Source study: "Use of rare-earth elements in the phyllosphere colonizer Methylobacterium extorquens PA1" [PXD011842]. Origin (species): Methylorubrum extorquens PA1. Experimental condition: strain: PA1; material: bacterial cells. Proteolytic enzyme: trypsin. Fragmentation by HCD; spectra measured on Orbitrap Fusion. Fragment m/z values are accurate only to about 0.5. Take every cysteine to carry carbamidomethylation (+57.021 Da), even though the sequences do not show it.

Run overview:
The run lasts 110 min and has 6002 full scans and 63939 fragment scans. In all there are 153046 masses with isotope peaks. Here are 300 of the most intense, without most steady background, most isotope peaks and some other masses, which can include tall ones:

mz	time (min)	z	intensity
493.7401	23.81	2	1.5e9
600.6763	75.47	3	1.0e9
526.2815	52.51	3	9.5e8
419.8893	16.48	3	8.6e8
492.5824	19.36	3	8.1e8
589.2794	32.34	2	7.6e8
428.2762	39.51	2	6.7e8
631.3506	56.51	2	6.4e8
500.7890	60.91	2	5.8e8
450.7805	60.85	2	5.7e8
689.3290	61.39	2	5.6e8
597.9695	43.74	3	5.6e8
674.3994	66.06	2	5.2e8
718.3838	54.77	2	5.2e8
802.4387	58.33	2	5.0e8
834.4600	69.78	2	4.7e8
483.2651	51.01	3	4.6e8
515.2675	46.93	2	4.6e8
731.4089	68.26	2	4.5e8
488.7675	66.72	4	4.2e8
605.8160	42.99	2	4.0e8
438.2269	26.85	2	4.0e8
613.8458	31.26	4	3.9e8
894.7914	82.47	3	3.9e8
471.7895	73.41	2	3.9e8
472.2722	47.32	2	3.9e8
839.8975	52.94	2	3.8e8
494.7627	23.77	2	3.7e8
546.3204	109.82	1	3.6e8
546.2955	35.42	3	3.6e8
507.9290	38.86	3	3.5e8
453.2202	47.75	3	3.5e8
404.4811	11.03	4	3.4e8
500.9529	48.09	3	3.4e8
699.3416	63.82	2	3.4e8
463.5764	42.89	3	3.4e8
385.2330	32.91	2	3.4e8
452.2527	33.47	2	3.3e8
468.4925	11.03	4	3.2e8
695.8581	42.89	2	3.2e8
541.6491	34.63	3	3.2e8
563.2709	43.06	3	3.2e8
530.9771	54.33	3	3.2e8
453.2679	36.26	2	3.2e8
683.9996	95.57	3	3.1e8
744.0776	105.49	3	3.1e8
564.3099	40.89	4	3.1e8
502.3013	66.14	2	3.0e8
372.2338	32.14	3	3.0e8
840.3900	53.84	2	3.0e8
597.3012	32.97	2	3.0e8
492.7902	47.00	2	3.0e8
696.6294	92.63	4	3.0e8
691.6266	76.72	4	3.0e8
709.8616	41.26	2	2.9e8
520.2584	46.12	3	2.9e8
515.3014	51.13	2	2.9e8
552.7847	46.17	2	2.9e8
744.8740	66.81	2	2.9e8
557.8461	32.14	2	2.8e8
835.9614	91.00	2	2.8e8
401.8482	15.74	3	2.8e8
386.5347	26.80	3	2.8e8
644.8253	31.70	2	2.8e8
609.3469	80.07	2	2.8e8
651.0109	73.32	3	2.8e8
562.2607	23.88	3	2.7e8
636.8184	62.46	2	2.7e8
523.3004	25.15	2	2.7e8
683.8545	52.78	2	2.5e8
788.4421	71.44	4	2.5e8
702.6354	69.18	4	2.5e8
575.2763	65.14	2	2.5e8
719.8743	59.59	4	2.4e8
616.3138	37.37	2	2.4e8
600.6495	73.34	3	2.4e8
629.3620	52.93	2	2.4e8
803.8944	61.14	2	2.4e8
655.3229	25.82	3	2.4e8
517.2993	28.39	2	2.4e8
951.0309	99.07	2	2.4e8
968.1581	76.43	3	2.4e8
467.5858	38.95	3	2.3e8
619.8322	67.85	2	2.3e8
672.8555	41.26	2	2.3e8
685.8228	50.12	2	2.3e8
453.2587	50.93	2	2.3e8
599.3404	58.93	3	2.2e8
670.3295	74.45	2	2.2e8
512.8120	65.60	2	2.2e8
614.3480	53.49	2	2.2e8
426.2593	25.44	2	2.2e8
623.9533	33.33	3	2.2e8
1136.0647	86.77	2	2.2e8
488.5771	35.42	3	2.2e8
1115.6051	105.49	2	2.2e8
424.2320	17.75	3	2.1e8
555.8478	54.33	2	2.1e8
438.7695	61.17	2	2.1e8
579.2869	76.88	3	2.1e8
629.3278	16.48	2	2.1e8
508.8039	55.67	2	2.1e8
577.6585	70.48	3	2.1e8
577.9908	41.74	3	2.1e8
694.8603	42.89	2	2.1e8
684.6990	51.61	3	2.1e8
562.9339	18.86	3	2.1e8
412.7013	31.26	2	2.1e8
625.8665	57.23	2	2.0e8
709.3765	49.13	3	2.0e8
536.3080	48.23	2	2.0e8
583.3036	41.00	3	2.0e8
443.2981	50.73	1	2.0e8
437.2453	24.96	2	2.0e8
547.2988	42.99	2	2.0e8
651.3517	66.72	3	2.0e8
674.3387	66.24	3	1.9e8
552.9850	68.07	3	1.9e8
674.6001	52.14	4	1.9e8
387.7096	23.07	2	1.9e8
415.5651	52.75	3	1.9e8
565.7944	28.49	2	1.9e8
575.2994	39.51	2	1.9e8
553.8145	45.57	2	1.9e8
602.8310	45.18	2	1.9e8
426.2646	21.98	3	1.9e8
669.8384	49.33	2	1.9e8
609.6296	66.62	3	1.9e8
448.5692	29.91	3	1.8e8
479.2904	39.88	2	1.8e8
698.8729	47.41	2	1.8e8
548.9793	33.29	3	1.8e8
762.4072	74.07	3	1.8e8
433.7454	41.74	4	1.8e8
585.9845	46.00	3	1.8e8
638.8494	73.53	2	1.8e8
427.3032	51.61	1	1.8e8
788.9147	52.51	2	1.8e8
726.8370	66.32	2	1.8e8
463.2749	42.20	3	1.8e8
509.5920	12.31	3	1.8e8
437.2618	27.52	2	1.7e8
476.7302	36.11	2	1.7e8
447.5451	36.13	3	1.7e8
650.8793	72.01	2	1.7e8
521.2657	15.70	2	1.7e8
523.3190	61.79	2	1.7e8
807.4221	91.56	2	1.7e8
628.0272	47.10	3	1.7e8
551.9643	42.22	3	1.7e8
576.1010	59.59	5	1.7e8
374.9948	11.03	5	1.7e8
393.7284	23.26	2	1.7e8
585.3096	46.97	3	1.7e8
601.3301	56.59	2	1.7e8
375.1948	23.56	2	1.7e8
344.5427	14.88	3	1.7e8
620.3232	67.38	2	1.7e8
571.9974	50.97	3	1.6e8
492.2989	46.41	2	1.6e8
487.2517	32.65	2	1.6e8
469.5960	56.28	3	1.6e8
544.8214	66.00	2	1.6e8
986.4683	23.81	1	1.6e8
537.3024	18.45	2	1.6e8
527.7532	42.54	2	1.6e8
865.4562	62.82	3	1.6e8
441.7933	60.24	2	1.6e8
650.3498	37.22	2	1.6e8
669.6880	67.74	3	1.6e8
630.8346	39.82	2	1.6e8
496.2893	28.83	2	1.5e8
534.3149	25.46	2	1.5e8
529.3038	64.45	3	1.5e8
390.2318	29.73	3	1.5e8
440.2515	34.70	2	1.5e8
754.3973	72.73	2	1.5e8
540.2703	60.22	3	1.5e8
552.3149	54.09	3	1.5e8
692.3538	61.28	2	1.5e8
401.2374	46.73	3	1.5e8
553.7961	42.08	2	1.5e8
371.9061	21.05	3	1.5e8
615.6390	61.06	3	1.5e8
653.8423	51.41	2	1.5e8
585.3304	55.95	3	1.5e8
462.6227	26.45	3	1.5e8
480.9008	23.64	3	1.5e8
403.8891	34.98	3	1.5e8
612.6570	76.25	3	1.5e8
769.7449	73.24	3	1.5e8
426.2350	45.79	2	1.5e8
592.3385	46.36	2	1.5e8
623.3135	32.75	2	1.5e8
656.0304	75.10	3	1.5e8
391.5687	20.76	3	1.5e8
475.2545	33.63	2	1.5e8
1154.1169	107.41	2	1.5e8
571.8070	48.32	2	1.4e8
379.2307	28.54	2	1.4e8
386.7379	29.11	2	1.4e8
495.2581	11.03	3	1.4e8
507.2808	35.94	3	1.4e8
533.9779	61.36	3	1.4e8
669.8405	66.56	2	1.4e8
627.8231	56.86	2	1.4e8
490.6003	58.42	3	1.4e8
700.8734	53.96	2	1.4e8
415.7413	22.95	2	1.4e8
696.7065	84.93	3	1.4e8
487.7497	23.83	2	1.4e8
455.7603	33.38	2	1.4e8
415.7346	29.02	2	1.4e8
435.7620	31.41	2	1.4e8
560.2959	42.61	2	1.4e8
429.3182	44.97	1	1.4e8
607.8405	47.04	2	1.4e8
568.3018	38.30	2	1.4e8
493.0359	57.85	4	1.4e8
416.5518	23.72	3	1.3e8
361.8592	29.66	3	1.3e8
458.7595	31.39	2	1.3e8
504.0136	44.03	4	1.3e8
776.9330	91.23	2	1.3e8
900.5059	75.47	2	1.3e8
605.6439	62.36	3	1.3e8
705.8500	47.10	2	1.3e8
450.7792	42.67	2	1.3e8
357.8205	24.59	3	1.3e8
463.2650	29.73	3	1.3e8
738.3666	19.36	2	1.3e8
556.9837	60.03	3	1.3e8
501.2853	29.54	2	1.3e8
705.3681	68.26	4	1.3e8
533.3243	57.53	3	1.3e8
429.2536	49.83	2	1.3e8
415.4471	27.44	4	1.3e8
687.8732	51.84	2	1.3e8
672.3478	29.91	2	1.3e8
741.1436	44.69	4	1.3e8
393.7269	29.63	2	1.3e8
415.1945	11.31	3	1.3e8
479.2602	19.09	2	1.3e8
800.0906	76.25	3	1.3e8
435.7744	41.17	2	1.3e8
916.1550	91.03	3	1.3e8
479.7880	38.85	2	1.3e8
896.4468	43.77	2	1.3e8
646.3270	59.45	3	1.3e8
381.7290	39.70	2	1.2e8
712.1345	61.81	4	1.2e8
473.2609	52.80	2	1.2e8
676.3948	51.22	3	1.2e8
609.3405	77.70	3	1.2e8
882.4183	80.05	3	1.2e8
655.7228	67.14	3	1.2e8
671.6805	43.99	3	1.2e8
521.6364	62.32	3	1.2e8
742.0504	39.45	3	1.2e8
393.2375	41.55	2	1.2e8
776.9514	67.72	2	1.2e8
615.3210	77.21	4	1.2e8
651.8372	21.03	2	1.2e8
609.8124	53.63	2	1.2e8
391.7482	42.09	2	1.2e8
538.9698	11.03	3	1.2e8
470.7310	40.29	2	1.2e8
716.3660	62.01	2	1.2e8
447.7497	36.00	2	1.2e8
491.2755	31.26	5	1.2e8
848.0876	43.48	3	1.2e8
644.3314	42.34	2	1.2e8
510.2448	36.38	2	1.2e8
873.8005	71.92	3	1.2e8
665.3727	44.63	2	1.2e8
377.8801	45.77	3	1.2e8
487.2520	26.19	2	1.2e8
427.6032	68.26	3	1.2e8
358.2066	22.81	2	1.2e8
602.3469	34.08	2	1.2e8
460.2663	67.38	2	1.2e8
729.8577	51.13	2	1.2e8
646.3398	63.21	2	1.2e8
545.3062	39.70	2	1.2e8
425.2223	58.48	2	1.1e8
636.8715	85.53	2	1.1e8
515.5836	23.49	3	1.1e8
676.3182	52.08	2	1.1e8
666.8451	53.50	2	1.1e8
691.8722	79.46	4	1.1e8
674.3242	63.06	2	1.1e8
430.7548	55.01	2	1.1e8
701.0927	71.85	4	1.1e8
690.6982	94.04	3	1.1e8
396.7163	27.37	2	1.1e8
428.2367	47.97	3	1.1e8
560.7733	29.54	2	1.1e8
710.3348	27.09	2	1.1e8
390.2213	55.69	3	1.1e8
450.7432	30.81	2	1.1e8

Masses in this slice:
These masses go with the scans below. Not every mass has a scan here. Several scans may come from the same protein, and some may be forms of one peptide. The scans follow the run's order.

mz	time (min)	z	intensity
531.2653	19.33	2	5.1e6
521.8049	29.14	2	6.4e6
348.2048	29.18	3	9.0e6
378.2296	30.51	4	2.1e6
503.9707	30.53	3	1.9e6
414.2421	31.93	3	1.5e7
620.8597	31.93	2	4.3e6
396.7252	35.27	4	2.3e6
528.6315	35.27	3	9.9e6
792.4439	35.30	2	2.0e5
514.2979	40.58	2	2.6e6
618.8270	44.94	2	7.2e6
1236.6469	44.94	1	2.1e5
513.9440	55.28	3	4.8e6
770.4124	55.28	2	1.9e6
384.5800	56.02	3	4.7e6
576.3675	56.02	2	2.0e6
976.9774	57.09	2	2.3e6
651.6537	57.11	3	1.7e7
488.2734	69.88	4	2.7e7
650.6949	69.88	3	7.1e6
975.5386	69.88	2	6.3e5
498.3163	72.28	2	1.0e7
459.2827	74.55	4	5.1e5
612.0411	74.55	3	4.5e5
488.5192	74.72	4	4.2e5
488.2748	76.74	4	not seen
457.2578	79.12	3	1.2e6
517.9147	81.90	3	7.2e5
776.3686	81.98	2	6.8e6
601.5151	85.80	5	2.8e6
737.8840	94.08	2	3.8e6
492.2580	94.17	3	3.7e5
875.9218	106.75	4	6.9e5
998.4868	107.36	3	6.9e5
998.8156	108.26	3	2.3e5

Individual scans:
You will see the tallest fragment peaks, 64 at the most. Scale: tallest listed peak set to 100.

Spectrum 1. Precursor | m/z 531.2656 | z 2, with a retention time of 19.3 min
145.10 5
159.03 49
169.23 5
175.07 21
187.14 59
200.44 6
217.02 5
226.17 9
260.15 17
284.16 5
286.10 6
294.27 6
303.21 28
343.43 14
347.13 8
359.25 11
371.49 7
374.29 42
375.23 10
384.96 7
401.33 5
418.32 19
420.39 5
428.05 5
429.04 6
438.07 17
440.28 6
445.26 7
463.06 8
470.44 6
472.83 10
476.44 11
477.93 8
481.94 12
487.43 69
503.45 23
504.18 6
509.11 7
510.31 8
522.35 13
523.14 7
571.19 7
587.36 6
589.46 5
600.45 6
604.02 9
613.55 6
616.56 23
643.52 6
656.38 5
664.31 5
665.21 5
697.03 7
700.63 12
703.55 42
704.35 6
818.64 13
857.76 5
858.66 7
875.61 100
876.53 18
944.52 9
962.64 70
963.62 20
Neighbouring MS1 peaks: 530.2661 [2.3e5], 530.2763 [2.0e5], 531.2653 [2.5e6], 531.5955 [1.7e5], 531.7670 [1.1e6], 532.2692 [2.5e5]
Proposed peptide: VSGDSELAQR
Estimated confidence: 99%
Protein: Phosphoenolpyruvate carboxylase (ppc, A0A1S1P929, Methylorubrum extorquens)
Ion assignments: 159.03 -> a2, 169.23 -> b2-H2O, 175.07 -> y1, 187.14 -> b2, 226.17 -> b3-H2O, 303.21 -> y2, 343.43 -> y6-H2O^2+, 359.25 -> b4, 374.29 -> y3, 375.23 -> y3 isotope, 418.32 -> a5, 470.44 -> y4-NH3, 481.94 -> y9^2+, 487.43 -> y4, 522.35 -> parent-H2O^2+, 616.56 -> y5, 703.55 -> y6, 704.35 -> y6 isotope, 818.64 -> y7, 858.66 -> y8-NH3, 875.61 -> y8, 876.53 -> y8 isotope, 944.52 -> y9-H2O, 962.64 -> y9, 963.62 -> y9 isotope

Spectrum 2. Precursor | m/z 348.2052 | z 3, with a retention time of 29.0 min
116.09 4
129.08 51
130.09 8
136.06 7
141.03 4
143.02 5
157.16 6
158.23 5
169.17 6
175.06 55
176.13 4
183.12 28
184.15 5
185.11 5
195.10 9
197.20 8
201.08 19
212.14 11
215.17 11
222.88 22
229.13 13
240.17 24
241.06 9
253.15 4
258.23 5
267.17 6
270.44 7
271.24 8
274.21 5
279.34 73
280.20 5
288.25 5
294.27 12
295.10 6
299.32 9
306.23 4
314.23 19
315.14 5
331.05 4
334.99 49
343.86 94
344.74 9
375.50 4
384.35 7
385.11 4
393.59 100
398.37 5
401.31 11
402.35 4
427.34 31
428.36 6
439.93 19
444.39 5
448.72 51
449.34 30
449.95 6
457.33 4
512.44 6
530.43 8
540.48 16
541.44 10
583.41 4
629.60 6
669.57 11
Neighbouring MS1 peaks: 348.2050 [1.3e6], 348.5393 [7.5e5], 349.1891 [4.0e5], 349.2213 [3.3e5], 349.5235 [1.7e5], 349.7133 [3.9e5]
Proposed peptide: EQVELLRR
Estimated confidence: 99%
Protein: Phosphoenolpyruvate carboxylase (ppc, A0A1S1P929, Methylorubrum extorquens)
Ion assignments: 175.06 -> y1, 222.88 -> y3^2+, 240.17 -> b2-H2O, 258.23 -> b2, 279.34 -> y4^2+, 314.23 -> y2-NH3, 343.86 -> y5^2+, 393.59 -> y6^2+, 444.39 -> y3, 457.33 -> y7^2+

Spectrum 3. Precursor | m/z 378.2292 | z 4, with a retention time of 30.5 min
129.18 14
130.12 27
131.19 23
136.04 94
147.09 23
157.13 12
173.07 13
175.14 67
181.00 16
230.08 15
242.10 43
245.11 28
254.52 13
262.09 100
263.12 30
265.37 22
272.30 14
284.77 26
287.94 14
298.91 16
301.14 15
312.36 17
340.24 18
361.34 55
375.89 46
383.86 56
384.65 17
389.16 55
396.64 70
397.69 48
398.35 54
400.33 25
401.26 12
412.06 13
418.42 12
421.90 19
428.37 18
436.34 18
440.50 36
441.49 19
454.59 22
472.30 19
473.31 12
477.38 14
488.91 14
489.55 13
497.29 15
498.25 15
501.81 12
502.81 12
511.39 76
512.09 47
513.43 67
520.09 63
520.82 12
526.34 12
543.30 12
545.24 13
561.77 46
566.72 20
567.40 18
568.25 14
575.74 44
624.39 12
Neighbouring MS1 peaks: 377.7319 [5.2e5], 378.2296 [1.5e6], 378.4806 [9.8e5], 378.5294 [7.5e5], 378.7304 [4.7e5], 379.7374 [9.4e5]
Proposed peptide: LRGRLPTINQVSR
Estimated confidence: 99%
Protein: Phosphoenolpyruvate carboxylase (ppc, A0A1S1P929, Methylorubrum extorquens)
Ion assignments: 157.13 -> y1-H2O, 175.14 -> y1, 242.10 -> a2 or b4^2+, 262.09 -> y2, 298.91 -> b5^2+, 361.34 -> y3, 454.59 -> b8^2+, 511.39 -> b9^2+, 575.74 -> b10^2+

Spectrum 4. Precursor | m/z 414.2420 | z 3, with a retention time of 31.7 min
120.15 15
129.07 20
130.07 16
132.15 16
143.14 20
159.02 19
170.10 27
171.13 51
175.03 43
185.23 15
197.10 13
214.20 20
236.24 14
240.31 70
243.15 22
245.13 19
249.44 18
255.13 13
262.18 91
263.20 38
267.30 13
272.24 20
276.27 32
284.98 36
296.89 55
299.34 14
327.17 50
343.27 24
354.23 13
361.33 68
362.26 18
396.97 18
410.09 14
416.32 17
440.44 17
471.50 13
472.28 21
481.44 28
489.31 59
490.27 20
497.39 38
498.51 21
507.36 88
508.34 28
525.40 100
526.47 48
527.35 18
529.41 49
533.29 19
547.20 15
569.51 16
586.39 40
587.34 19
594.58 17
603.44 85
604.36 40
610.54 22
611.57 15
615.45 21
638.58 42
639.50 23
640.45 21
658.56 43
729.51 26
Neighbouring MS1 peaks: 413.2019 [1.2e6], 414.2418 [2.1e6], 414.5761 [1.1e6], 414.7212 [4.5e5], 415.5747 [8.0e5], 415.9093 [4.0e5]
Compared with scan 3, this peptide measures about 269.18 Da lighter. The peaks in common include scan 3's y1, y2 and y3.
Proposed peptide: GRLPTINQVSR
Estimated confidence: 99%
Protein: Phosphoenolpyruvate carboxylase (ppc, A0A1S1P929, Methylorubrum extorquens)
Ion assignments: 175.03 -> y1, 197.10 -> b2-NH3, 214.20 -> b2, 245.13 -> y2-NH3 or y4^2+, 262.18 -> y2, 299.34 -> a3, 327.17 -> b3, 343.27 -> y3-H2O, 361.33 -> y3, 362.26 -> y3 isotope, 472.28 -> y4-NH3, 489.31 -> y4, 525.40 -> b5, 603.44 -> y5, 604.36 -> y5 isotope, 638.58 -> b6, 639.50 -> b6 isotope

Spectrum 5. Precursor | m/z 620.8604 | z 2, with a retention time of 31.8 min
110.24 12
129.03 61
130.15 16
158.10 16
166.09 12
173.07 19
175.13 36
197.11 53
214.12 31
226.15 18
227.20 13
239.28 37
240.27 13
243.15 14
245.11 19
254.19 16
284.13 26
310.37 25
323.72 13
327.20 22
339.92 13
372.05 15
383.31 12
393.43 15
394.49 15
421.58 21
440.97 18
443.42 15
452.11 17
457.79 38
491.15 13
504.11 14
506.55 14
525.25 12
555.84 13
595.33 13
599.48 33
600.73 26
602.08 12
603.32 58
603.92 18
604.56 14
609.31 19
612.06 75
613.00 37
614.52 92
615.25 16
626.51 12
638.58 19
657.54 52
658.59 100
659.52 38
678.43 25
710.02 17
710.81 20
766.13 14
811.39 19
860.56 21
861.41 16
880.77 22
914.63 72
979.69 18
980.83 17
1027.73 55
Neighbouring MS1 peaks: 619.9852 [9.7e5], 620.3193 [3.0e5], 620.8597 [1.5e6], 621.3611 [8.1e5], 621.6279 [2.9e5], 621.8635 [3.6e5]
The same neutral mass as scan 4, in a different charge state and at about the same time. Recurring here: scan 4's b2, b3, b5, y1 and y5.
Proposed peptide: GRLPTINQVSR
Estimated confidence: 99%
Protein: Phosphoenolpyruvate carboxylase (ppc, A0A1S1P929, Methylorubrum extorquens)
Ion assignments: 158.10 -> y1-NH3, 175.13 -> y1, 197.11 -> b2-NH3, 214.12 -> b2, 245.11 -> y2-NH3, 327.20 -> b3, 457.79 -> y8^2+, 525.25 -> b5, 603.32 -> y5, 612.06 -> parent-H2O^2+, 914.63 -> y8, 979.69 -> b9, 1027.73 -> y9

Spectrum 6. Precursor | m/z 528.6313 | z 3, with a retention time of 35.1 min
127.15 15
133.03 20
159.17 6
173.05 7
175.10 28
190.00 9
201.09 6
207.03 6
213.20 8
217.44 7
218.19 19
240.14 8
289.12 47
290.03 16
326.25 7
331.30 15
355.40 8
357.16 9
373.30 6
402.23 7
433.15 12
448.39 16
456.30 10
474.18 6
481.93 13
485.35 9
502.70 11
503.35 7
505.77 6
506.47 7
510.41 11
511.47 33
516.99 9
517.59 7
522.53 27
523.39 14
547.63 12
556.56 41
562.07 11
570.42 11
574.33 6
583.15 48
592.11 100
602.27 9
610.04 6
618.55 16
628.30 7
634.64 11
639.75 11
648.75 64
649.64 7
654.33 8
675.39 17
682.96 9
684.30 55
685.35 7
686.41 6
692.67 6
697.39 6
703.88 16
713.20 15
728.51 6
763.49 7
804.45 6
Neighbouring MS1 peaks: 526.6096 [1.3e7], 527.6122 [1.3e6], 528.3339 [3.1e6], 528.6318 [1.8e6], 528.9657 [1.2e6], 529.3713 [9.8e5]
Proposed peptide: CGALATDIVRPVRR
Estimated confidence: 99%
Protein: Phosphoenolpyruvate carboxylase (ppc, A0A1S1P929, Methylorubrum extorquens)
Ion assignments: 133.03 -> a1, 175.10 -> y1, 218.19 -> b2, 289.12 -> b3, 331.30 -> y2, 402.23 -> b4, 448.39 -> y7^2+, 505.77 -> y8^2+, 510.41 -> y4-NH3, 556.56 -> y9^2+, 574.33 -> b6, 592.11 -> y10^2+, 618.55 -> b12-H2O^2+, 648.75 -> y11^2+, 684.30 -> y12^2+

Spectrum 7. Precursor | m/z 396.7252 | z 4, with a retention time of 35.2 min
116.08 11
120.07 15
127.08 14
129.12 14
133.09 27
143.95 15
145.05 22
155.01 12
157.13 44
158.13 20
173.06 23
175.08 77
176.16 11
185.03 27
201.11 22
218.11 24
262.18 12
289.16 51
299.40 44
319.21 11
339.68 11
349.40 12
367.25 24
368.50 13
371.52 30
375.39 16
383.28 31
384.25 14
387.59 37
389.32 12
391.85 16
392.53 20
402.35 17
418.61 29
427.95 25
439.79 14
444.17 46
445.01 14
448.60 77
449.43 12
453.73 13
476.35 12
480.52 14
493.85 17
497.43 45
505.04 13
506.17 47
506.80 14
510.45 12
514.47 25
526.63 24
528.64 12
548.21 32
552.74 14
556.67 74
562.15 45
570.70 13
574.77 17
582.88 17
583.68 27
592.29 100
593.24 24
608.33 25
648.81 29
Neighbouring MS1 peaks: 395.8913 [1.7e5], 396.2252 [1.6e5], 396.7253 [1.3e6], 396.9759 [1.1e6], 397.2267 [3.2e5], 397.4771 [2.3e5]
Same neutral mass as scan 6, at another charge and at about the same time. Shared peaks include scan 6's b2, b3, y1, y7^2+, y8^2+, y9^2+ and y10^2+.
Proposed peptide: CGALATDIVRPVRR
Estimated confidence: 99%
Protein: Phosphoenolpyruvate carboxylase (ppc, A0A1S1P929, Methylorubrum extorquens)
Ion assignments: 133.09 -> a1, 157.13 -> y1-H2O, 175.08 -> y1, 218.11 -> b2, 289.16 -> b3, 299.40 -> y7^3+, 371.52 -> y9^3+, 448.60 -> y7^2+, 506.17 -> y8^2+, 556.67 -> y9^2+, 592.29 -> y10^2+

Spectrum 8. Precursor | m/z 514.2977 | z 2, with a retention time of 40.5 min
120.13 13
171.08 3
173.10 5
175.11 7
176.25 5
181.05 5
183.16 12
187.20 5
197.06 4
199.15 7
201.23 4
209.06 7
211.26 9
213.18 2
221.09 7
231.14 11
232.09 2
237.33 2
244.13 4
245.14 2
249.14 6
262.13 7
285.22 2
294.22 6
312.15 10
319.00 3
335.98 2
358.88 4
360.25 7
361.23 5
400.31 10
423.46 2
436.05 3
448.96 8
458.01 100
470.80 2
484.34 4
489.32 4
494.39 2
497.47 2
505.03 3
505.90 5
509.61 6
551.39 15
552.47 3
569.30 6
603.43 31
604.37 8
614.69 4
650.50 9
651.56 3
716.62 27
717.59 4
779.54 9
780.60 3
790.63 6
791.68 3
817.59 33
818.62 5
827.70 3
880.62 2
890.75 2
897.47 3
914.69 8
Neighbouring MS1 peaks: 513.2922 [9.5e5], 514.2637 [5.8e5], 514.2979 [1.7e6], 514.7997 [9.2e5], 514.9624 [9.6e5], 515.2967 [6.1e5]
Compared with scan 4, the neutral mass is about 213.12 Da lighter. Shared peaks include that scan's y1, y2, y4 and y5. Shifted by that mass: that scan's b5 to 312.15 (b3 here).
Proposed peptide: LPTINQVSR
Estimated confidence: 99%
Protein: Phosphoenolpyruvate carboxylase (ppc, A0A1S1P929, Methylorubrum extorquens)
Ion assignments: 175.11 -> y1, 183.16 -> a2, 211.26 -> b2, 262.13 -> y2, 294.22 -> b3-H2O, 312.15 -> b3, 400.31 -> y7-H2O^2+, 458.01 -> y8^2+, 489.32 -> y4, 603.43 -> y5, 604.37 -> y5 isotope, 650.50 -> b6-NH3, 651.56 -> b6-NH3 isotope, 716.62 -> y6, 717.59 -> y6 isotope, 817.59 -> y7, 818.62 -> y7 isotope, 914.69 -> y8

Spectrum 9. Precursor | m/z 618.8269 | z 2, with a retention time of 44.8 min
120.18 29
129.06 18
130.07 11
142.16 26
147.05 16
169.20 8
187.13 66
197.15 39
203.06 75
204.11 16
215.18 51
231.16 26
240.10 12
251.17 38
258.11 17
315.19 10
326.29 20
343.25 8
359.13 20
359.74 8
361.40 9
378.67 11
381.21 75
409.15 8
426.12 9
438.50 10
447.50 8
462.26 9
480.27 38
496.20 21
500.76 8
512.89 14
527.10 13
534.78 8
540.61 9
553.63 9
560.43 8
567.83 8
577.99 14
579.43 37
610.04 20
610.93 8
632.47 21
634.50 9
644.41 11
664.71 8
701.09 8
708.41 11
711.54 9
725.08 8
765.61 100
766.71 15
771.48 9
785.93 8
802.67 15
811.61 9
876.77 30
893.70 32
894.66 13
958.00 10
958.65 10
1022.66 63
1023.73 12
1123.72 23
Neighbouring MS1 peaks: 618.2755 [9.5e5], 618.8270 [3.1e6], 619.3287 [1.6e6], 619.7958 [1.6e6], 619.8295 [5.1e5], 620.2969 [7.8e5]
Proposed peptide: ITEQGEVVSFK
Estimated confidence: 99%
Protein: Phosphoenolpyruvate carboxylase (ppc, A0A1S1P929, Methylorubrum extorquens)
Ion assignments: 120.18 -> F immonium, 147.05 -> y1, 187.13 -> a2, 197.15 -> b2-H2O, 215.18 -> b2, 326.29 -> b3-H2O, 381.21 -> y3, 447.50 -> y8^2+, 462.26 -> y4-H2O, 480.27 -> y4, 579.43 -> y5, 610.04 -> parent-H2O^2+, 708.41 -> y6, 765.61 -> y7, 766.71 -> y7 isotope, 893.70 -> y8, 894.66 -> y8 isotope, 1022.66 -> y9, 1023.73 -> y9 isotope, 1123.72 -> y10

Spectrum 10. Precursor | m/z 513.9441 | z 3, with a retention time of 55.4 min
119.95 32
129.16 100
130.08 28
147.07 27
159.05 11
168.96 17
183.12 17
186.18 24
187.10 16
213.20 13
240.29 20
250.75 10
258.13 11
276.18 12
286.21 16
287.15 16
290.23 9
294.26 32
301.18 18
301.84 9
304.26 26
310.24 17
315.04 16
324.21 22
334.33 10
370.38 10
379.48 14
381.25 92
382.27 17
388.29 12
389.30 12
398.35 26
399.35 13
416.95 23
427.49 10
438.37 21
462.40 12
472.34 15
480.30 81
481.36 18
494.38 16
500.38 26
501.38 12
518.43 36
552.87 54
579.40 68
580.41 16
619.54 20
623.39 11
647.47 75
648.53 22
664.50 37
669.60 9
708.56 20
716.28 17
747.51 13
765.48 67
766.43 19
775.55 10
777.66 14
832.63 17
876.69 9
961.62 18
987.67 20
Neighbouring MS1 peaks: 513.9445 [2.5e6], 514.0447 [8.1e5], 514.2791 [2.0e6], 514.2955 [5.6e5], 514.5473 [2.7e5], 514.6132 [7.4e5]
Compared with scan 9, this peptide measures about 303.17 Da heavier. Recurring here: scan 9's y1, y3, y4, y5, y6 and y7. Shifted by that mass: that scan's b2 to 518.43 (b4 here).
Proposed peptide: FRITEQGEVVSFK
Estimated confidence: 99%
Protein: Phosphoenolpyruvate carboxylase (ppc, A0A1S1P929, Methylorubrum extorquens)
Ion assignments: 129.16 -> y1-H2O, 147.07 -> y1, 276.18 -> a2 or y2-H2O, 286.21 -> b2-H2O, 290.23 -> y5^2+, 294.26 -> y2, 304.26 -> b2, 324.21 -> b5^2+, 381.25 -> y3, 382.27 -> y3 isotope, 388.29 -> b6^2+, 389.30 -> a3, 416.95 -> b7^2+, 472.34 -> b8-H2O^2+, 480.30 -> y4, 500.38 -> b4-H2O, 518.43 -> b4, 579.40 -> y5, 647.47 -> b5, 648.53 -> b5 isotope, 708.56 -> y6, 765.48 -> y7, 766.43 -> y7 isotope, 775.55 -> b6, 961.62 -> b8

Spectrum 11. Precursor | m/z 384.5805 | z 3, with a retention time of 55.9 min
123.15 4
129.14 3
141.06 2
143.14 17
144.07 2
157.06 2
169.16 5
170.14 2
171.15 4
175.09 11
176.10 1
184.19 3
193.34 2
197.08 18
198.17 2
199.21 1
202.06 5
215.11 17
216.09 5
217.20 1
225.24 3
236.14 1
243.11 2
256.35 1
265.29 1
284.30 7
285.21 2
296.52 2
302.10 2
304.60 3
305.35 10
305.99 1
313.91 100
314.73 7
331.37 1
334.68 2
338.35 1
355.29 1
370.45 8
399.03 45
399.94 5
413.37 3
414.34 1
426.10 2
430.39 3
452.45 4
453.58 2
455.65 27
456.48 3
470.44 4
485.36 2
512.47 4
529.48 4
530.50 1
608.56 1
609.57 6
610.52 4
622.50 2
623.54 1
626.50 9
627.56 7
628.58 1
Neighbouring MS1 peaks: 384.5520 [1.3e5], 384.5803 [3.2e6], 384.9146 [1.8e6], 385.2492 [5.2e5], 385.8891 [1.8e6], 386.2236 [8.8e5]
Proposed peptide: ELLGIPVVRR
Estimated confidence: 99%
Protein: Phosphoenolpyruvate carboxylase (ppc, A0A1S1P929, Methylorubrum extorquens)
Ion assignments: 175.09 -> y1, 215.11 -> a2, 225.24 -> b2-H2O, 243.11 -> b2, 313.91 -> y5^2+, 370.45 -> y6^2+, 399.03 -> y7^2+, 430.39 -> y3, 455.65 -> y8^2+, 529.48 -> y4, 530.50 -> y4 isotope, 626.50 -> y5

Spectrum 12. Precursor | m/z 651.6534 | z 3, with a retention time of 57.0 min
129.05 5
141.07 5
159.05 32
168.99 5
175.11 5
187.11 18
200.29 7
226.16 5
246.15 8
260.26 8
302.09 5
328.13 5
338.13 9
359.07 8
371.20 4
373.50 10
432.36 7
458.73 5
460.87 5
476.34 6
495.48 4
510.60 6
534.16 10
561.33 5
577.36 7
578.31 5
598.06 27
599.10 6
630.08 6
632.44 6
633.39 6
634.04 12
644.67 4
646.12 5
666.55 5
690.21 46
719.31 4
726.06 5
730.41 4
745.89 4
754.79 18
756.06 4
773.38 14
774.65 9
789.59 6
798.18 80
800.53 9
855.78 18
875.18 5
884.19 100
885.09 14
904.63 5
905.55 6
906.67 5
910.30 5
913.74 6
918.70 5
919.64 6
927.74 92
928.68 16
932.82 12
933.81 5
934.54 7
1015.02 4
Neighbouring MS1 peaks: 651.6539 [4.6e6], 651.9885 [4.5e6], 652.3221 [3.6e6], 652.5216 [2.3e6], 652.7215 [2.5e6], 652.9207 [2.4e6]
Relative to scan 1, this peptide measures about 891.42 Da heavier. The peaks in common include scan 1's b2, b4 and y1. Shifted by that mass, divided by the ion's charge: scan 1's y9^2+ to 927.74 (y16^2+ here).
Proposed peptide: VSGDSELAQRFPQFSER
Estimated confidence: 99%
Protein: Phosphoenolpyruvate carboxylase (ppc, A0A1S1P929, Methylorubrum extorquens)
Ion assignments: 159.05 -> a2, 175.11 -> y1, 187.11 -> b2, 226.16 -> b3-H2O, 359.07 -> b4, 534.16 -> y8^2+, 598.06 -> y9^2+, 633.39 -> y10^2+, 690.21 -> y11^2+, 754.79 -> y12^2+, 773.38 -> b14-NH3^2+ or b14-H2O^2+, 798.18 -> y13^2+, 855.78 -> y14^2+, 884.19 -> y15^2+, 910.30 -> y7, 927.74 -> y16^2+

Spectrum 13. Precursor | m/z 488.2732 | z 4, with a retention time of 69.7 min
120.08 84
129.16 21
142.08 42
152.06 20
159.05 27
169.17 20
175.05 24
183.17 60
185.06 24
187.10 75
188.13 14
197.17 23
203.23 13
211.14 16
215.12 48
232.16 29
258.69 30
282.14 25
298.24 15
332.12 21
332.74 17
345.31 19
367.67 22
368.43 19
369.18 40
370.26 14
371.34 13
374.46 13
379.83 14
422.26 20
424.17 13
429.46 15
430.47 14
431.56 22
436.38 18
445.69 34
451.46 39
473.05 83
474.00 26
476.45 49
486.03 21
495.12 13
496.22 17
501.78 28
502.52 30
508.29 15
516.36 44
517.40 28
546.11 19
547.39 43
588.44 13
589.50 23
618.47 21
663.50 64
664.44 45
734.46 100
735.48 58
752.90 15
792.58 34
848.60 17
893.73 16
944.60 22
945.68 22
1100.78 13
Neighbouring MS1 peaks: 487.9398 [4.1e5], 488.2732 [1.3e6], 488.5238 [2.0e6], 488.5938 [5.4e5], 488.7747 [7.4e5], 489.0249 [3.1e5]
Proposed peptide: LTTLGNHLGVPIAFFHGR
Estimated confidence: 99%
Protein: Phosphoenolpyruvate carboxylase (ppc, A0A1S1P929, Methylorubrum extorquens)
Ion assignments: 120.08 -> F immonium, 175.05 -> y1, 187.10 -> a2, 197.17 -> b2-H2O, 215.12 -> b2, 232.16 -> y2, 258.69 -> y4^2+, 298.24 -> b3-H2O, 367.67 -> y10^3+ or y6^2+, 369.18 -> y3, 370.26 -> y3 isotope, 429.46 -> b4, 473.05 -> y8^2+, 508.29 -> y14^3+, 516.36 -> y4, 663.50 -> y5, 734.46 -> y6, 735.48 -> y6 isotope, 944.60 -> y8, 1100.78 -> y10

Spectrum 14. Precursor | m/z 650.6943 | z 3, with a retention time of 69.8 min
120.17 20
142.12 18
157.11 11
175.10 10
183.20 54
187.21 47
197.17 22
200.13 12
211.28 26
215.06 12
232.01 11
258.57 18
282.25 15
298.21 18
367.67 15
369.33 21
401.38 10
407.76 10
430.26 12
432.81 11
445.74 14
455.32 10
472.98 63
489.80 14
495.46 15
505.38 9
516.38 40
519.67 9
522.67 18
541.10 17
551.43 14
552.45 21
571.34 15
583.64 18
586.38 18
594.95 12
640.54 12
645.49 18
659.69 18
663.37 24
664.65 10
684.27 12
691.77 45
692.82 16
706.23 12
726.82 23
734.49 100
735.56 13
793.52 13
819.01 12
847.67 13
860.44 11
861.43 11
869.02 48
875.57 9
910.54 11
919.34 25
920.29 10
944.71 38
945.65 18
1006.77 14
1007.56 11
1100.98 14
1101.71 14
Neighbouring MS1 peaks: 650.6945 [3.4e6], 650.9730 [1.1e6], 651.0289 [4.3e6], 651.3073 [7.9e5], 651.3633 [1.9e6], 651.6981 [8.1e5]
Same neutral mass as scan 13, at another charge and at about the same time. The peaks in common include that scan's y1, y3, y4, y5, y6, y8 and y8^2+.
Proposed peptide: LTTLGNHLGVPIAFFHGR
Estimated confidence: 99%
Protein: Phosphoenolpyruvate carboxylase (ppc, A0A1S1P929, Methylorubrum extorquens)
Ion assignments: 120.17 -> F immonium, 175.10 -> y1, 187.21 -> a2, 369.33 -> y3, 401.38 -> a4, 472.98 -> y8^2+, 516.38 -> y4, 522.67 -> y9^2+, 552.45 -> b11^2+, 663.37 -> y5, 734.49 -> y6, 735.56 -> y6 isotope, 847.67 -> y7, 919.34 -> y17^2+, 944.71 -> y8, 945.65 -> y8 isotope, 1006.77 -> b10

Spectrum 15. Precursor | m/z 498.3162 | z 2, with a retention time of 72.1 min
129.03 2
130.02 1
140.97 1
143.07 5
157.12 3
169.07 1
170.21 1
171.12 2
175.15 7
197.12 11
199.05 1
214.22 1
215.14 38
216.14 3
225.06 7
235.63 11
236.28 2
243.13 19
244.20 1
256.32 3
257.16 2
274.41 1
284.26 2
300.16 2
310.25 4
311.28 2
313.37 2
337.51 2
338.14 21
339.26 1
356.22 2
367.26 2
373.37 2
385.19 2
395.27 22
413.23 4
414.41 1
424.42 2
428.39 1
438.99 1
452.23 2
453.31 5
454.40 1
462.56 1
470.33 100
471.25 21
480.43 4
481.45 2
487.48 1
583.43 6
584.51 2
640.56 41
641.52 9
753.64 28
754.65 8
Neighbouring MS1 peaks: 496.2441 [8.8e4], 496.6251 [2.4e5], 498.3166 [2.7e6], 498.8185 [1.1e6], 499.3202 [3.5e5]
Against scan 11, the neutral mass is about 156.10 Da lighter. The peaks in common include that scan's b2 and y1. Shifted by that mass, divided by the ion's charge: that scan's y5 to 470.33 (y4 here), y5^2+ to 235.63 (y4^2+ here).
Proposed peptide: ELLGIPVVR
Estimated confidence: 99%
Protein: Phosphoenolpyruvate carboxylase (ppc, A0A1S1P929, Methylorubrum extorquens)
Ion assignments: 157.12 -> y1-H2O, 175.15 -> y1, 215.14 -> a2, 225.06 -> b2-H2O, 235.63 -> y4^2+, 243.13 -> b2, 256.32 -> y2-H2O, 338.14 -> b3-H2O, 395.27 -> b4-H2O, 413.23 -> b4, 414.41 -> b4 isotope, 453.31 -> y4-NH3, 454.40 -> y4-NH3 isotope, 470.33 -> y4, 471.25 -> y4 isotope, 583.43 -> y5, 584.51 -> y5 isotope, 640.56 -> y6, 641.52 -> y6 isotope, 753.64 -> y7, 754.65 -> y7 isotope

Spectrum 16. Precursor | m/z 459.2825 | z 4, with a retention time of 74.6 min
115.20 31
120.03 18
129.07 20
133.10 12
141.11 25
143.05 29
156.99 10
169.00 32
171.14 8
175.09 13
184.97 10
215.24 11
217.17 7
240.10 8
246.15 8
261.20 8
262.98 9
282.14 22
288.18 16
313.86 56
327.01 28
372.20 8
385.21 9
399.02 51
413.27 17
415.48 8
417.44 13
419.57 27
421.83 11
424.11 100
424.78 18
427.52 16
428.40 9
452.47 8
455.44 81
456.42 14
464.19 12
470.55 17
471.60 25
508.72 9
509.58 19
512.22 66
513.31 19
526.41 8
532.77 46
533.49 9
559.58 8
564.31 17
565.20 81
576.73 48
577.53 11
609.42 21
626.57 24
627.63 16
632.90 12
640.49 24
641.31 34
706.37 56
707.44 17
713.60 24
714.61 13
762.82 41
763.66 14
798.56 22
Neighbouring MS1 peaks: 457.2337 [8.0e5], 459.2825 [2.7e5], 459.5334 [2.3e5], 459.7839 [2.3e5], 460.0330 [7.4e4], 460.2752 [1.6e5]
Relative to scan 11, the neutral mass is about 682.38 Da heavier. Recurring here: that scan's y1, y5, y5^2+, y7^2+ and y8^2+.
Proposed peptide: AAPAIMKELLGIPVVRR
Estimated confidence: 99%
Protein: Phosphoenolpyruvate carboxylase (ppc, A0A1S1P929, Methylorubrum extorquens)
Ion assignments: 115.20 -> a2, 143.05 -> b2, 175.09 -> y1, 240.10 -> b3, 313.86 -> y5^2+, 399.02 -> y7^2+, 413.27 -> y3-NH3, 424.11 -> b5, 455.44 -> y8^2+, 512.22 -> y9^2+, 526.41 -> y14-H2O^3+, 576.73 -> y10^2+, 626.57 -> y5, 640.49 -> y11^2+, 706.37 -> y12^2+, 762.82 -> y13^2+

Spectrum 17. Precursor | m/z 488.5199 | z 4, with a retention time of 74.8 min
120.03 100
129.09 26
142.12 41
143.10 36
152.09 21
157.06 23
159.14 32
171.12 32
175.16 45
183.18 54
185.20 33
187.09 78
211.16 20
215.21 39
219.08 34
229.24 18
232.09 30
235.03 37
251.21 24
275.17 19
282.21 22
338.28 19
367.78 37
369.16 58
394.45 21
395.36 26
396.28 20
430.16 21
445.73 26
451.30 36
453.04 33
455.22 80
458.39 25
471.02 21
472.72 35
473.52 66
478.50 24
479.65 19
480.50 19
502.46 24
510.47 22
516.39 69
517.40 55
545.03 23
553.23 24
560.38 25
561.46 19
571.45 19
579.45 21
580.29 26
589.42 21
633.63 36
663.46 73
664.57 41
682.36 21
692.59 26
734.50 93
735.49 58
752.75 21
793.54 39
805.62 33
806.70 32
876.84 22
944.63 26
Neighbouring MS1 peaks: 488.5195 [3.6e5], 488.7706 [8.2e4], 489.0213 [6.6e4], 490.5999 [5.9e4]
Against scan 13, the neutral mass is about 0.99 Da heavier. Recurring here: that scan's b2, y1, y2, y3, y4, y5, y6 and y8.
Proposed peptide: LTTLGN[Deamidated]HLGVPIAFFHGR
Estimated confidence: 85%
Protein: Phosphoenolpyruvate carboxylase (ppc, A0A1S1P929, Methylorubrum extorquens)
Ion assignments: 120.03 -> F immonium, 175.16 -> y1, 185.20 -> y3^2+, 215.21 -> b2, 232.09 -> y2, 367.78 -> y10^3+ or y6^2+, 369.16 -> y3, 451.30 -> y12^3+, 455.22 -> b9^2+, 458.39 -> a5, 516.39 -> y4, 553.23 -> b11^2+, 663.46 -> y5, 664.57 -> y5 isotope, 734.50 -> y6, 735.49 -> y6 isotope, 944.63 -> y8

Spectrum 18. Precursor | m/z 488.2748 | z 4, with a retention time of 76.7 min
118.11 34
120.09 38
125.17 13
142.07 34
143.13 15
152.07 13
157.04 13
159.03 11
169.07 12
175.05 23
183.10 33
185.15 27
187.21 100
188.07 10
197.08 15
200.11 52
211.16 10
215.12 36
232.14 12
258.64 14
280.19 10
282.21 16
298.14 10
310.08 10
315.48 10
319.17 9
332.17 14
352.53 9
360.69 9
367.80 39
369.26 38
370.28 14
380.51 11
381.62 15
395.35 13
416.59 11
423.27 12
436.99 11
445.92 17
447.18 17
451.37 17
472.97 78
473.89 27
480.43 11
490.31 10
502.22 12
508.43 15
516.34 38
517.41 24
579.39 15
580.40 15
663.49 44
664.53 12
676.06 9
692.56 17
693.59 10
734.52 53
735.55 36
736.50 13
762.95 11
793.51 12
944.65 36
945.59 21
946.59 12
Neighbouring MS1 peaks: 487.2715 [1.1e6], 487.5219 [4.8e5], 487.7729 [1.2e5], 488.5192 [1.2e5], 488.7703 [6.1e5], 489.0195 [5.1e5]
Same precursor as scan 13, but 7 min later. Recurring here: that scan's y1, y2, y3, y4, y5, y6, y8 and y8^2+.
Proposed peptide: LTTLGNHLGVPIAFFHGR
Estimated confidence: 99%
Protein: Phosphoenolpyruvate carboxylase (ppc, A0A1S1P929, Methylorubrum extorquens)
Ion assignments: 120.09 -> F immonium, 175.05 -> y1, 187.21 -> a2, 215.12 -> b2, 232.14 -> y2, 298.14 -> b3-H2O, 367.80 -> y10^3+ or y6^2+, 369.26 -> y3, 472.97 -> y8^2+, 516.34 -> y4, 663.49 -> y5, 664.53 -> y5 isotope, 676.06 -> y12^2+, 734.52 -> y6, 944.65 -> y8, 945.59 -> y8 isotope

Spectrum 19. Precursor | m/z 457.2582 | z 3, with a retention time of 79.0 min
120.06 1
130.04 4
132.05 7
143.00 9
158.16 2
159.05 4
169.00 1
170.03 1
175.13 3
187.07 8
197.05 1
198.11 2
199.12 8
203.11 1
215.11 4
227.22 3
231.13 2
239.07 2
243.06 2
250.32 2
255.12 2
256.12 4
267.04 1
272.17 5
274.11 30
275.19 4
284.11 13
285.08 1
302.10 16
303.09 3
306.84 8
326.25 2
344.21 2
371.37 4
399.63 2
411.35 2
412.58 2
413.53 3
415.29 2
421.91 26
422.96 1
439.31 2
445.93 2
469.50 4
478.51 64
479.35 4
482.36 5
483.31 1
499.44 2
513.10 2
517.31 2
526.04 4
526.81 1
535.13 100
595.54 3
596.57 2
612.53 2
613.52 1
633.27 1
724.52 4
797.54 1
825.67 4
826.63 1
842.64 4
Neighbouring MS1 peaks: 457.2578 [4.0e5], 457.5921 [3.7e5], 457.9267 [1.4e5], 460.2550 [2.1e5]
Proposed peptide: DWLLTELARPR
Estimated confidence: 99%
Protein: Phosphoenolpyruvate carboxylase (ppc, A0A1S1P929, Methylorubrum extorquens)
Ion assignments: 159.05 -> W immonium, 175.13 -> y1, 272.17 -> y2, 274.11 -> a2, 284.11 -> b2-H2O, 302.10 -> b2, 421.91 -> y7^2+, 478.51 -> y8^2+, 482.36 -> y4-NH3, 483.31 -> y4-NH3 isotope, 499.44 -> y4, 535.13 -> y9^2+, 842.64 -> y7

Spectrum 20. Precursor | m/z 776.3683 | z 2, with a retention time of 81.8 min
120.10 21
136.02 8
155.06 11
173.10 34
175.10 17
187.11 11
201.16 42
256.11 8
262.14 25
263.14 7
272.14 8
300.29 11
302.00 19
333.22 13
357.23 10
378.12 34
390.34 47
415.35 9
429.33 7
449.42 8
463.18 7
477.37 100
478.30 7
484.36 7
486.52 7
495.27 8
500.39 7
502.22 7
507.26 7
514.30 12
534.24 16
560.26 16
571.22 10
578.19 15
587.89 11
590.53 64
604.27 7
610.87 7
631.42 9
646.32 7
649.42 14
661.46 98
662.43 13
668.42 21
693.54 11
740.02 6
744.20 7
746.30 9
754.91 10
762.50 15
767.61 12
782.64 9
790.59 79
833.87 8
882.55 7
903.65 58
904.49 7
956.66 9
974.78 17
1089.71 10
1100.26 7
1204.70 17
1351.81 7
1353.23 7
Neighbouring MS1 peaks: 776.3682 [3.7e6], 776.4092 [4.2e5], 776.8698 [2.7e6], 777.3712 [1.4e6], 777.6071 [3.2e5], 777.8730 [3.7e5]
Proposed peptide: AEFDDALEALSGASR
Estimated confidence: 99%
Protein: Phosphoenolpyruvate carboxylase (ppc, A0A1S1P929, Methylorubrum extorquens)
Ion assignments: 120.10 -> F immonium, 173.10 -> a2, 175.10 -> y1, 201.16 -> b2, 262.14 -> y2, 333.22 -> y3, 390.34 -> y4, 463.18 -> b4, 477.37 -> y5, 478.30 -> y5 isotope, 560.26 -> b5-H2O, 578.19 -> b5, 590.53 -> y6, 631.42 -> b6-H2O, 649.42 -> b6, 661.46 -> y7, 662.43 -> y7 isotope, 762.50 -> b7, 767.61 -> parent-H2O^2+, 790.59 -> y8, 903.65 -> y9, 904.49 -> y9 isotope, 956.66 -> y10-H2O, 974.78 -> y10, 1089.71 -> y11, 1204.70 -> y12, 1351.81 -> y13

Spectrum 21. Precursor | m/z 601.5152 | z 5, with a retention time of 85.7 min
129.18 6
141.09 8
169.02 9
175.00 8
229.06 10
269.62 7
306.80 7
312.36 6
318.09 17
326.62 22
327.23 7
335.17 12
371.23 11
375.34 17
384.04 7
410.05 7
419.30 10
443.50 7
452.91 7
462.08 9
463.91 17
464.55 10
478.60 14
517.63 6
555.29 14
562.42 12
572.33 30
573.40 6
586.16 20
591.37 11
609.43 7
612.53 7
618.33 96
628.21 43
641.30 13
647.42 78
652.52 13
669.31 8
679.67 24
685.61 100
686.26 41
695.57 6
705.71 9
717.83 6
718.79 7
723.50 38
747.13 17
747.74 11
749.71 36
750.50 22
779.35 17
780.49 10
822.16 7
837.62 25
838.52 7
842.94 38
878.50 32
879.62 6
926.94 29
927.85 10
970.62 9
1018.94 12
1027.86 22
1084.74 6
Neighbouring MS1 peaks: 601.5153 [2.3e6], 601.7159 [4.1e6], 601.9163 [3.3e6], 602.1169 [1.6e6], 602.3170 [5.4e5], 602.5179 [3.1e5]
Proposed peptide: NGDREPPALDSPAWKDWLLTELARPR
Estimated confidence: 99%
Protein: Phosphoenolpyruvate carboxylase (ppc, A0A1S1P929, Methylorubrum extorquens)
Ion assignments: 306.80 -> y5^2+, 335.17 -> b6^2+, 384.04 -> b7^2+, 419.30 -> b8^2+, 443.50 -> b4, 478.60 -> y8^2+, 562.42 -> y13^3+, 572.33 -> b5, 573.40 -> b5 isotope, 586.16 -> y14^3+, 612.53 -> y5, 618.33 -> y15^3+, 628.21 -> y10^2+, 647.42 -> y16^3+, 669.31 -> b6, 685.61 -> y17^3+ or y11^2+, 723.50 -> y18^3+, 747.13 -> y19^3+, 749.71 -> y12^2+, 779.35 -> y20^3+, 837.62 -> b8, 838.52 -> b8 isotope, 842.94 -> y13^2+, 926.94 -> y15^2+, 1018.94 -> y17-H2O^2+, 1027.86 -> y17^2+

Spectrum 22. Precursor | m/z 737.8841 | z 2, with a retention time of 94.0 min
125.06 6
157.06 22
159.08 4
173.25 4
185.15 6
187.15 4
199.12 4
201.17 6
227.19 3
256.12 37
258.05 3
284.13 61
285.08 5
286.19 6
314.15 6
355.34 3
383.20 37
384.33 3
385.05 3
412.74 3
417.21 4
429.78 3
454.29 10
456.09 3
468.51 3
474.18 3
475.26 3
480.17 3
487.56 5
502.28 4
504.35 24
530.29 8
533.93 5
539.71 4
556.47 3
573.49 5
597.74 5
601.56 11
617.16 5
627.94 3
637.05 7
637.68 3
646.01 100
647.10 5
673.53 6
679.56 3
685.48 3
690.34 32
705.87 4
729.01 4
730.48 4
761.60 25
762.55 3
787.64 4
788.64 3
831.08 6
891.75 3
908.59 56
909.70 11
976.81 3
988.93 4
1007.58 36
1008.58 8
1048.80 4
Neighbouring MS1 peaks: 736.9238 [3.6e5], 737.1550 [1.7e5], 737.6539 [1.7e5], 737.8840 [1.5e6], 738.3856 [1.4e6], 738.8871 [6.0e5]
Proposed peptide: AIPWVFAWSQNR
Estimated confidence: 99%
Protein: Phosphoenolpyruvate carboxylase (ppc, A0A1S1P929, Methylorubrum extorquens)
Ion assignments: 157.06 -> a2 or y1-H2O, 159.08 -> W immonium, 185.15 -> b2, 417.21 -> y3, 468.51 -> b4, 504.35 -> y4, 646.01 -> y10^2+, 690.34 -> y5, 761.60 -> y6, 762.55 -> y6 isotope, 908.59 -> y7, 909.70 -> y7 isotope, 1007.58 -> y8, 1008.58 -> y8 isotope

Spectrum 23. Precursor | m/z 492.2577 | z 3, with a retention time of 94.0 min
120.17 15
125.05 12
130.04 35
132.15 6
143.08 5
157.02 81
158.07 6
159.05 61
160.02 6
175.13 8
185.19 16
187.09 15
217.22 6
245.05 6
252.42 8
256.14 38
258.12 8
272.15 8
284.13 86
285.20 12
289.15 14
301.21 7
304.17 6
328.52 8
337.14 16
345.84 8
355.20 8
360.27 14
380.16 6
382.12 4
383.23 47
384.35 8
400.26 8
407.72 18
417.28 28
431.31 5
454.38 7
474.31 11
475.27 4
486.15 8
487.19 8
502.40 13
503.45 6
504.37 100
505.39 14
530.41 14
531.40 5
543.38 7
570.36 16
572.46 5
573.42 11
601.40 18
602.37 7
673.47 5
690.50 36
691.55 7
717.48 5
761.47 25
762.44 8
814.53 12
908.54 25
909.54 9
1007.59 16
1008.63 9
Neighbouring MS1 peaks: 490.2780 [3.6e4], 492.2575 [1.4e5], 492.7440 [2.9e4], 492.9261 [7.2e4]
Same neutral mass as scan 22, in a different charge state and at about the same time. Shared peaks include that scan's b2, y3, y4, y5, y6, y7 and y8.
Proposed peptide: AIPWVFAWSQNR
Estimated confidence: 99%
Protein: Phosphoenolpyruvate carboxylase (ppc, A0A1S1P929, Methylorubrum extorquens)
Ion assignments: 120.17 -> F immonium, 159.05 -> W immonium, 175.13 -> y1, 185.19 -> b2, 272.15 -> y2-NH3, 289.15 -> y2, 345.84 -> y5^2+, 400.26 -> y3-NH3, 417.28 -> y3, 504.37 -> y4, 505.39 -> y4 isotope, 673.47 -> y5-NH3, 690.50 -> y5, 691.55 -> y5 isotope, 761.47 -> y6, 762.44 -> y6 isotope, 908.54 -> y7, 909.54 -> y7 isotope, 1007.59 -> y8, 1008.63 -> y8 isotope

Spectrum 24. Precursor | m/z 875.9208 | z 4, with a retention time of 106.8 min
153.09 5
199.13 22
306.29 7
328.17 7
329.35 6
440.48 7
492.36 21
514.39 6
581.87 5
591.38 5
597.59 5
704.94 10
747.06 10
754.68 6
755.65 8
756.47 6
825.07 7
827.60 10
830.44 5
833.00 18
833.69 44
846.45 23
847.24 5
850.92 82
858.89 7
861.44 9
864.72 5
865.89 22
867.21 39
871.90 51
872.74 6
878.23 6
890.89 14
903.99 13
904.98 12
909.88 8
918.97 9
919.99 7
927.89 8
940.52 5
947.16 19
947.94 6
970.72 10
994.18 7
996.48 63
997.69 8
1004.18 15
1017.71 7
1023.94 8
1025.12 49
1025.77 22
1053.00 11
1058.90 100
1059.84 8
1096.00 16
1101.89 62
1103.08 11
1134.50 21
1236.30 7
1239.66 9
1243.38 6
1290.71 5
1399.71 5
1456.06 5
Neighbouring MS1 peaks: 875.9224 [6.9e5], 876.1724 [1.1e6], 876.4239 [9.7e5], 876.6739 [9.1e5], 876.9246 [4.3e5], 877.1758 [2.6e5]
Proposed peptide: TPETSFEDFADRLPDDARETLATFALVGEMR
Estimated confidence: 99%
Protein: Phosphoenolpyruvate carboxylase (ppc, A0A1S1P929, Methylorubrum extorquens)
Ion assignments: 199.13 -> b2, 306.29 -> y2, 328.17 -> b3, 492.36 -> y4, 591.38 -> y5, 754.68 -> y20^3+, 833.00 -> y15^2+, 861.44 -> b15^2+, 890.89 -> y16^2+, 918.97 -> b16^2+, 947.16 -> y25^3+, 996.48 -> y18^2+, 1004.18 -> b27^3+, 1025.12 -> y27^3+, 1053.00 -> y19^2+, 1058.90 -> y28^3+, 1101.89 -> y29^3+, 1239.66 -> b22^2+

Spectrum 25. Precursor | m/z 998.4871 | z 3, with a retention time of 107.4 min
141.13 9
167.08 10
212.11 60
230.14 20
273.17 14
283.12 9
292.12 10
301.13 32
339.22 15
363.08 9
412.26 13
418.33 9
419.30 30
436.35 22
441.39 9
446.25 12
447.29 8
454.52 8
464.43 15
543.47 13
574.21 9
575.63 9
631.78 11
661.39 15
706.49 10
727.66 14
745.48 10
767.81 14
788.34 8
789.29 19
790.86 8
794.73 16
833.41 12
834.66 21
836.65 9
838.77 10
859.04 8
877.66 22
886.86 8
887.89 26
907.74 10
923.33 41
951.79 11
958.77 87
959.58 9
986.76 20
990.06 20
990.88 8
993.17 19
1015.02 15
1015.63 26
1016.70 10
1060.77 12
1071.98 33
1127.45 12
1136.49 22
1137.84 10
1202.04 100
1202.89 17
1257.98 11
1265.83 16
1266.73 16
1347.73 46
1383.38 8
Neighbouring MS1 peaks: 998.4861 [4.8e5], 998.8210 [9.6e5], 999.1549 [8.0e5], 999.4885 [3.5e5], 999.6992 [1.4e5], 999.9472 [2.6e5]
Proposed peptide: GTAAYQMELLAASVFEHALLSEGNGNGSR
Estimated confidence: 99%
Protein: Phosphoenolpyruvate carboxylase (ppc, A0A1S1P929, Methylorubrum extorquens)
Ion assignments: 141.13 -> b2-H2O, 212.11 -> b3-H2O, 230.14 -> b3, 273.17 -> a4, 283.12 -> b4-H2O, 301.13 -> b4, 446.25 -> b5-H2O, 464.43 -> b5, 574.21 -> b6-H2O, 661.39 -> y7, 794.73 -> y15^2+, 877.66 -> y9, 887.89 -> y17^2+, 923.33 -> y18^2+, 958.77 -> y19^2+, 1015.02 -> y20^2+, 1071.98 -> y21^2+, 1136.49 -> y22^2+, 1202.04 -> y23^2+, 1265.83 -> y24^2+

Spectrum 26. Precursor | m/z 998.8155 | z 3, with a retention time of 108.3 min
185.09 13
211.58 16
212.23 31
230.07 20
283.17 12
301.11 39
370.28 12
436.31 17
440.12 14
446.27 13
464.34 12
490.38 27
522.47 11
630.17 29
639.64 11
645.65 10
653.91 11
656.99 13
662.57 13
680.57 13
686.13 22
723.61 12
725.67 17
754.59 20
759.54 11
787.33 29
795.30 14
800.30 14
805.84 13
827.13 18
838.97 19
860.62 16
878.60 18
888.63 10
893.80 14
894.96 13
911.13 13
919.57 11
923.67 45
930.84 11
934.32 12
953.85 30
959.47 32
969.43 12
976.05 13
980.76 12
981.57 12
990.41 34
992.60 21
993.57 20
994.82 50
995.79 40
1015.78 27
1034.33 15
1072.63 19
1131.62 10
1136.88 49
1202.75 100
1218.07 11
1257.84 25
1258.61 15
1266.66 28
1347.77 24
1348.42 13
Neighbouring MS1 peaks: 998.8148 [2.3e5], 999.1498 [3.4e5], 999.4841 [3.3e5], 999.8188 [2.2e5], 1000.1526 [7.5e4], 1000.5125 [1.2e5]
Compared with scan 25, this peptide measures about 0.99 Da heavier. The peaks in common include that scan's b3, b4, b5, y18^2+ and y22^2+.
Proposed peptide: GTAAYQMELLAASVFEHALLSEGN[Deamidated]GNGSR
Estimated confidence: 75%
Next best: GTAAYQMELLAASVFEHALLSEGNGN[Deamidated]GSR, probability 10%
Too few site-determining ions to place the modification firmly.
Protein: Phosphoenolpyruvate carboxylase (ppc, A0A1S1P929, Methylorubrum extorquens)
Ion assignments for the first candidate: 230.07 -> b3, 283.17 -> b4-H2O, 301.11 -> b4, 446.27 -> b5-H2O, 464.34 -> b5, 490.38 -> y5, 656.99 -> y13^2+, 795.30 -> y15^2+, 923.67 -> y18^2+, 1015.78 -> y20^2+, 1131.62 -> b11-H2O, 1136.88 -> y22^2+, 1347.77 -> y25^2+

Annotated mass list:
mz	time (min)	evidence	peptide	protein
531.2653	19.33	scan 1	VSGDSELAQR	ppc
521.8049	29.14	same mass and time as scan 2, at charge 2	EQVELLRR	ppc
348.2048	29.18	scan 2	EQVELLRR	ppc
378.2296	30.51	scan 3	LRGRLPTINQVSR	ppc
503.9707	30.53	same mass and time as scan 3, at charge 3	LRGRLPTINQVSR	ppc
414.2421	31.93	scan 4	GRLPTINQVSR	ppc
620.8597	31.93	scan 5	GRLPTINQVSR	ppc
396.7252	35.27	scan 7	CGALATDIVRPVRR	ppc
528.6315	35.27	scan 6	CGALATDIVRPVRR	ppc
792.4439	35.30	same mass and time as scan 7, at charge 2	CGALATDIVRPVRR	ppc
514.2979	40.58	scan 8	LPTINQVSR	ppc
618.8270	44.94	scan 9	ITEQGEVVSFK	ppc
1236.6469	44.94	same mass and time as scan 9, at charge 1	ITEQGEVVSFK	ppc
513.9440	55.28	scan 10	FRITEQGEVVSFK	ppc
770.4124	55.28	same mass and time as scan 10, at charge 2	FRITEQGEVVSFK	ppc
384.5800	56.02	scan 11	ELLGIPVVRR	ppc
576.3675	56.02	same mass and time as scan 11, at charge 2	ELLGIPVVRR	ppc
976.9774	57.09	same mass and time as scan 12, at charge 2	VSGDSELAQRFPQFSER	ppc
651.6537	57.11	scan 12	VSGDSELAQRFPQFSER	ppc
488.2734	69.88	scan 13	LTTLGNHLGVPIAFFHGR	ppc
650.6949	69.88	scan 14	LTTLGNHLGVPIAFFHGR	ppc
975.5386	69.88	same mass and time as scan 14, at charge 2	LTTLGNHLGVPIAFFHGR	ppc
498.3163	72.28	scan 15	ELLGIPVVR	ppc
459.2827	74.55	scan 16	AAPAIMKELLGIPVVRR	ppc
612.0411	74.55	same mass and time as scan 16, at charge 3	AAPAIMKELLGIPVVRR	ppc
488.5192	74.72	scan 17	LTTLGN[Deamidated]HLGVPIAFFHGR	ppc
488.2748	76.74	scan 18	LTTLGNHLGVPIAFFHGR	ppc
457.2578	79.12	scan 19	DWLLTELARPR	ppc
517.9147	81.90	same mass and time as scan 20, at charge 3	AEFDDALEALSGASR	ppc
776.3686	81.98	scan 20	AEFDDALEALSGASR	ppc
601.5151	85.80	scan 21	NGDREPPALDSPAWKDWLLTELARPR	ppc
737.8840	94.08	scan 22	AIPWVFAWSQNR	ppc
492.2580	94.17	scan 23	AIPWVFAWSQNR	ppc
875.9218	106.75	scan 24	TPETSFEDFADRLPDDARETLATFALVGEMR	ppc
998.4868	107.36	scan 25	GTAAYQMELLAASVFEHALLSEGNGNGSR	ppc
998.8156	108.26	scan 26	GTAAYQMELLAASVFEHALLSEGN[Deamidated]GNGSR (site uncertain)	ppc

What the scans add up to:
- Scans 1, 2, 3, 4, 5, 6, 7, 8, 9, 10, 11, 12, 13, 14, 15, 16, 17, 18, 19, 20, 21, 22, 23, 24, 25 and 26: 19 peptides of Phosphoenolpyruvate carboxylase (ppc, A0A1S1P929, Methylorubrum extorquens). These scans cover residues 383-396, 429-485, 545-561, 599-616, 643-655, 660-703, 751-762 and 853-890 of its 922 residues.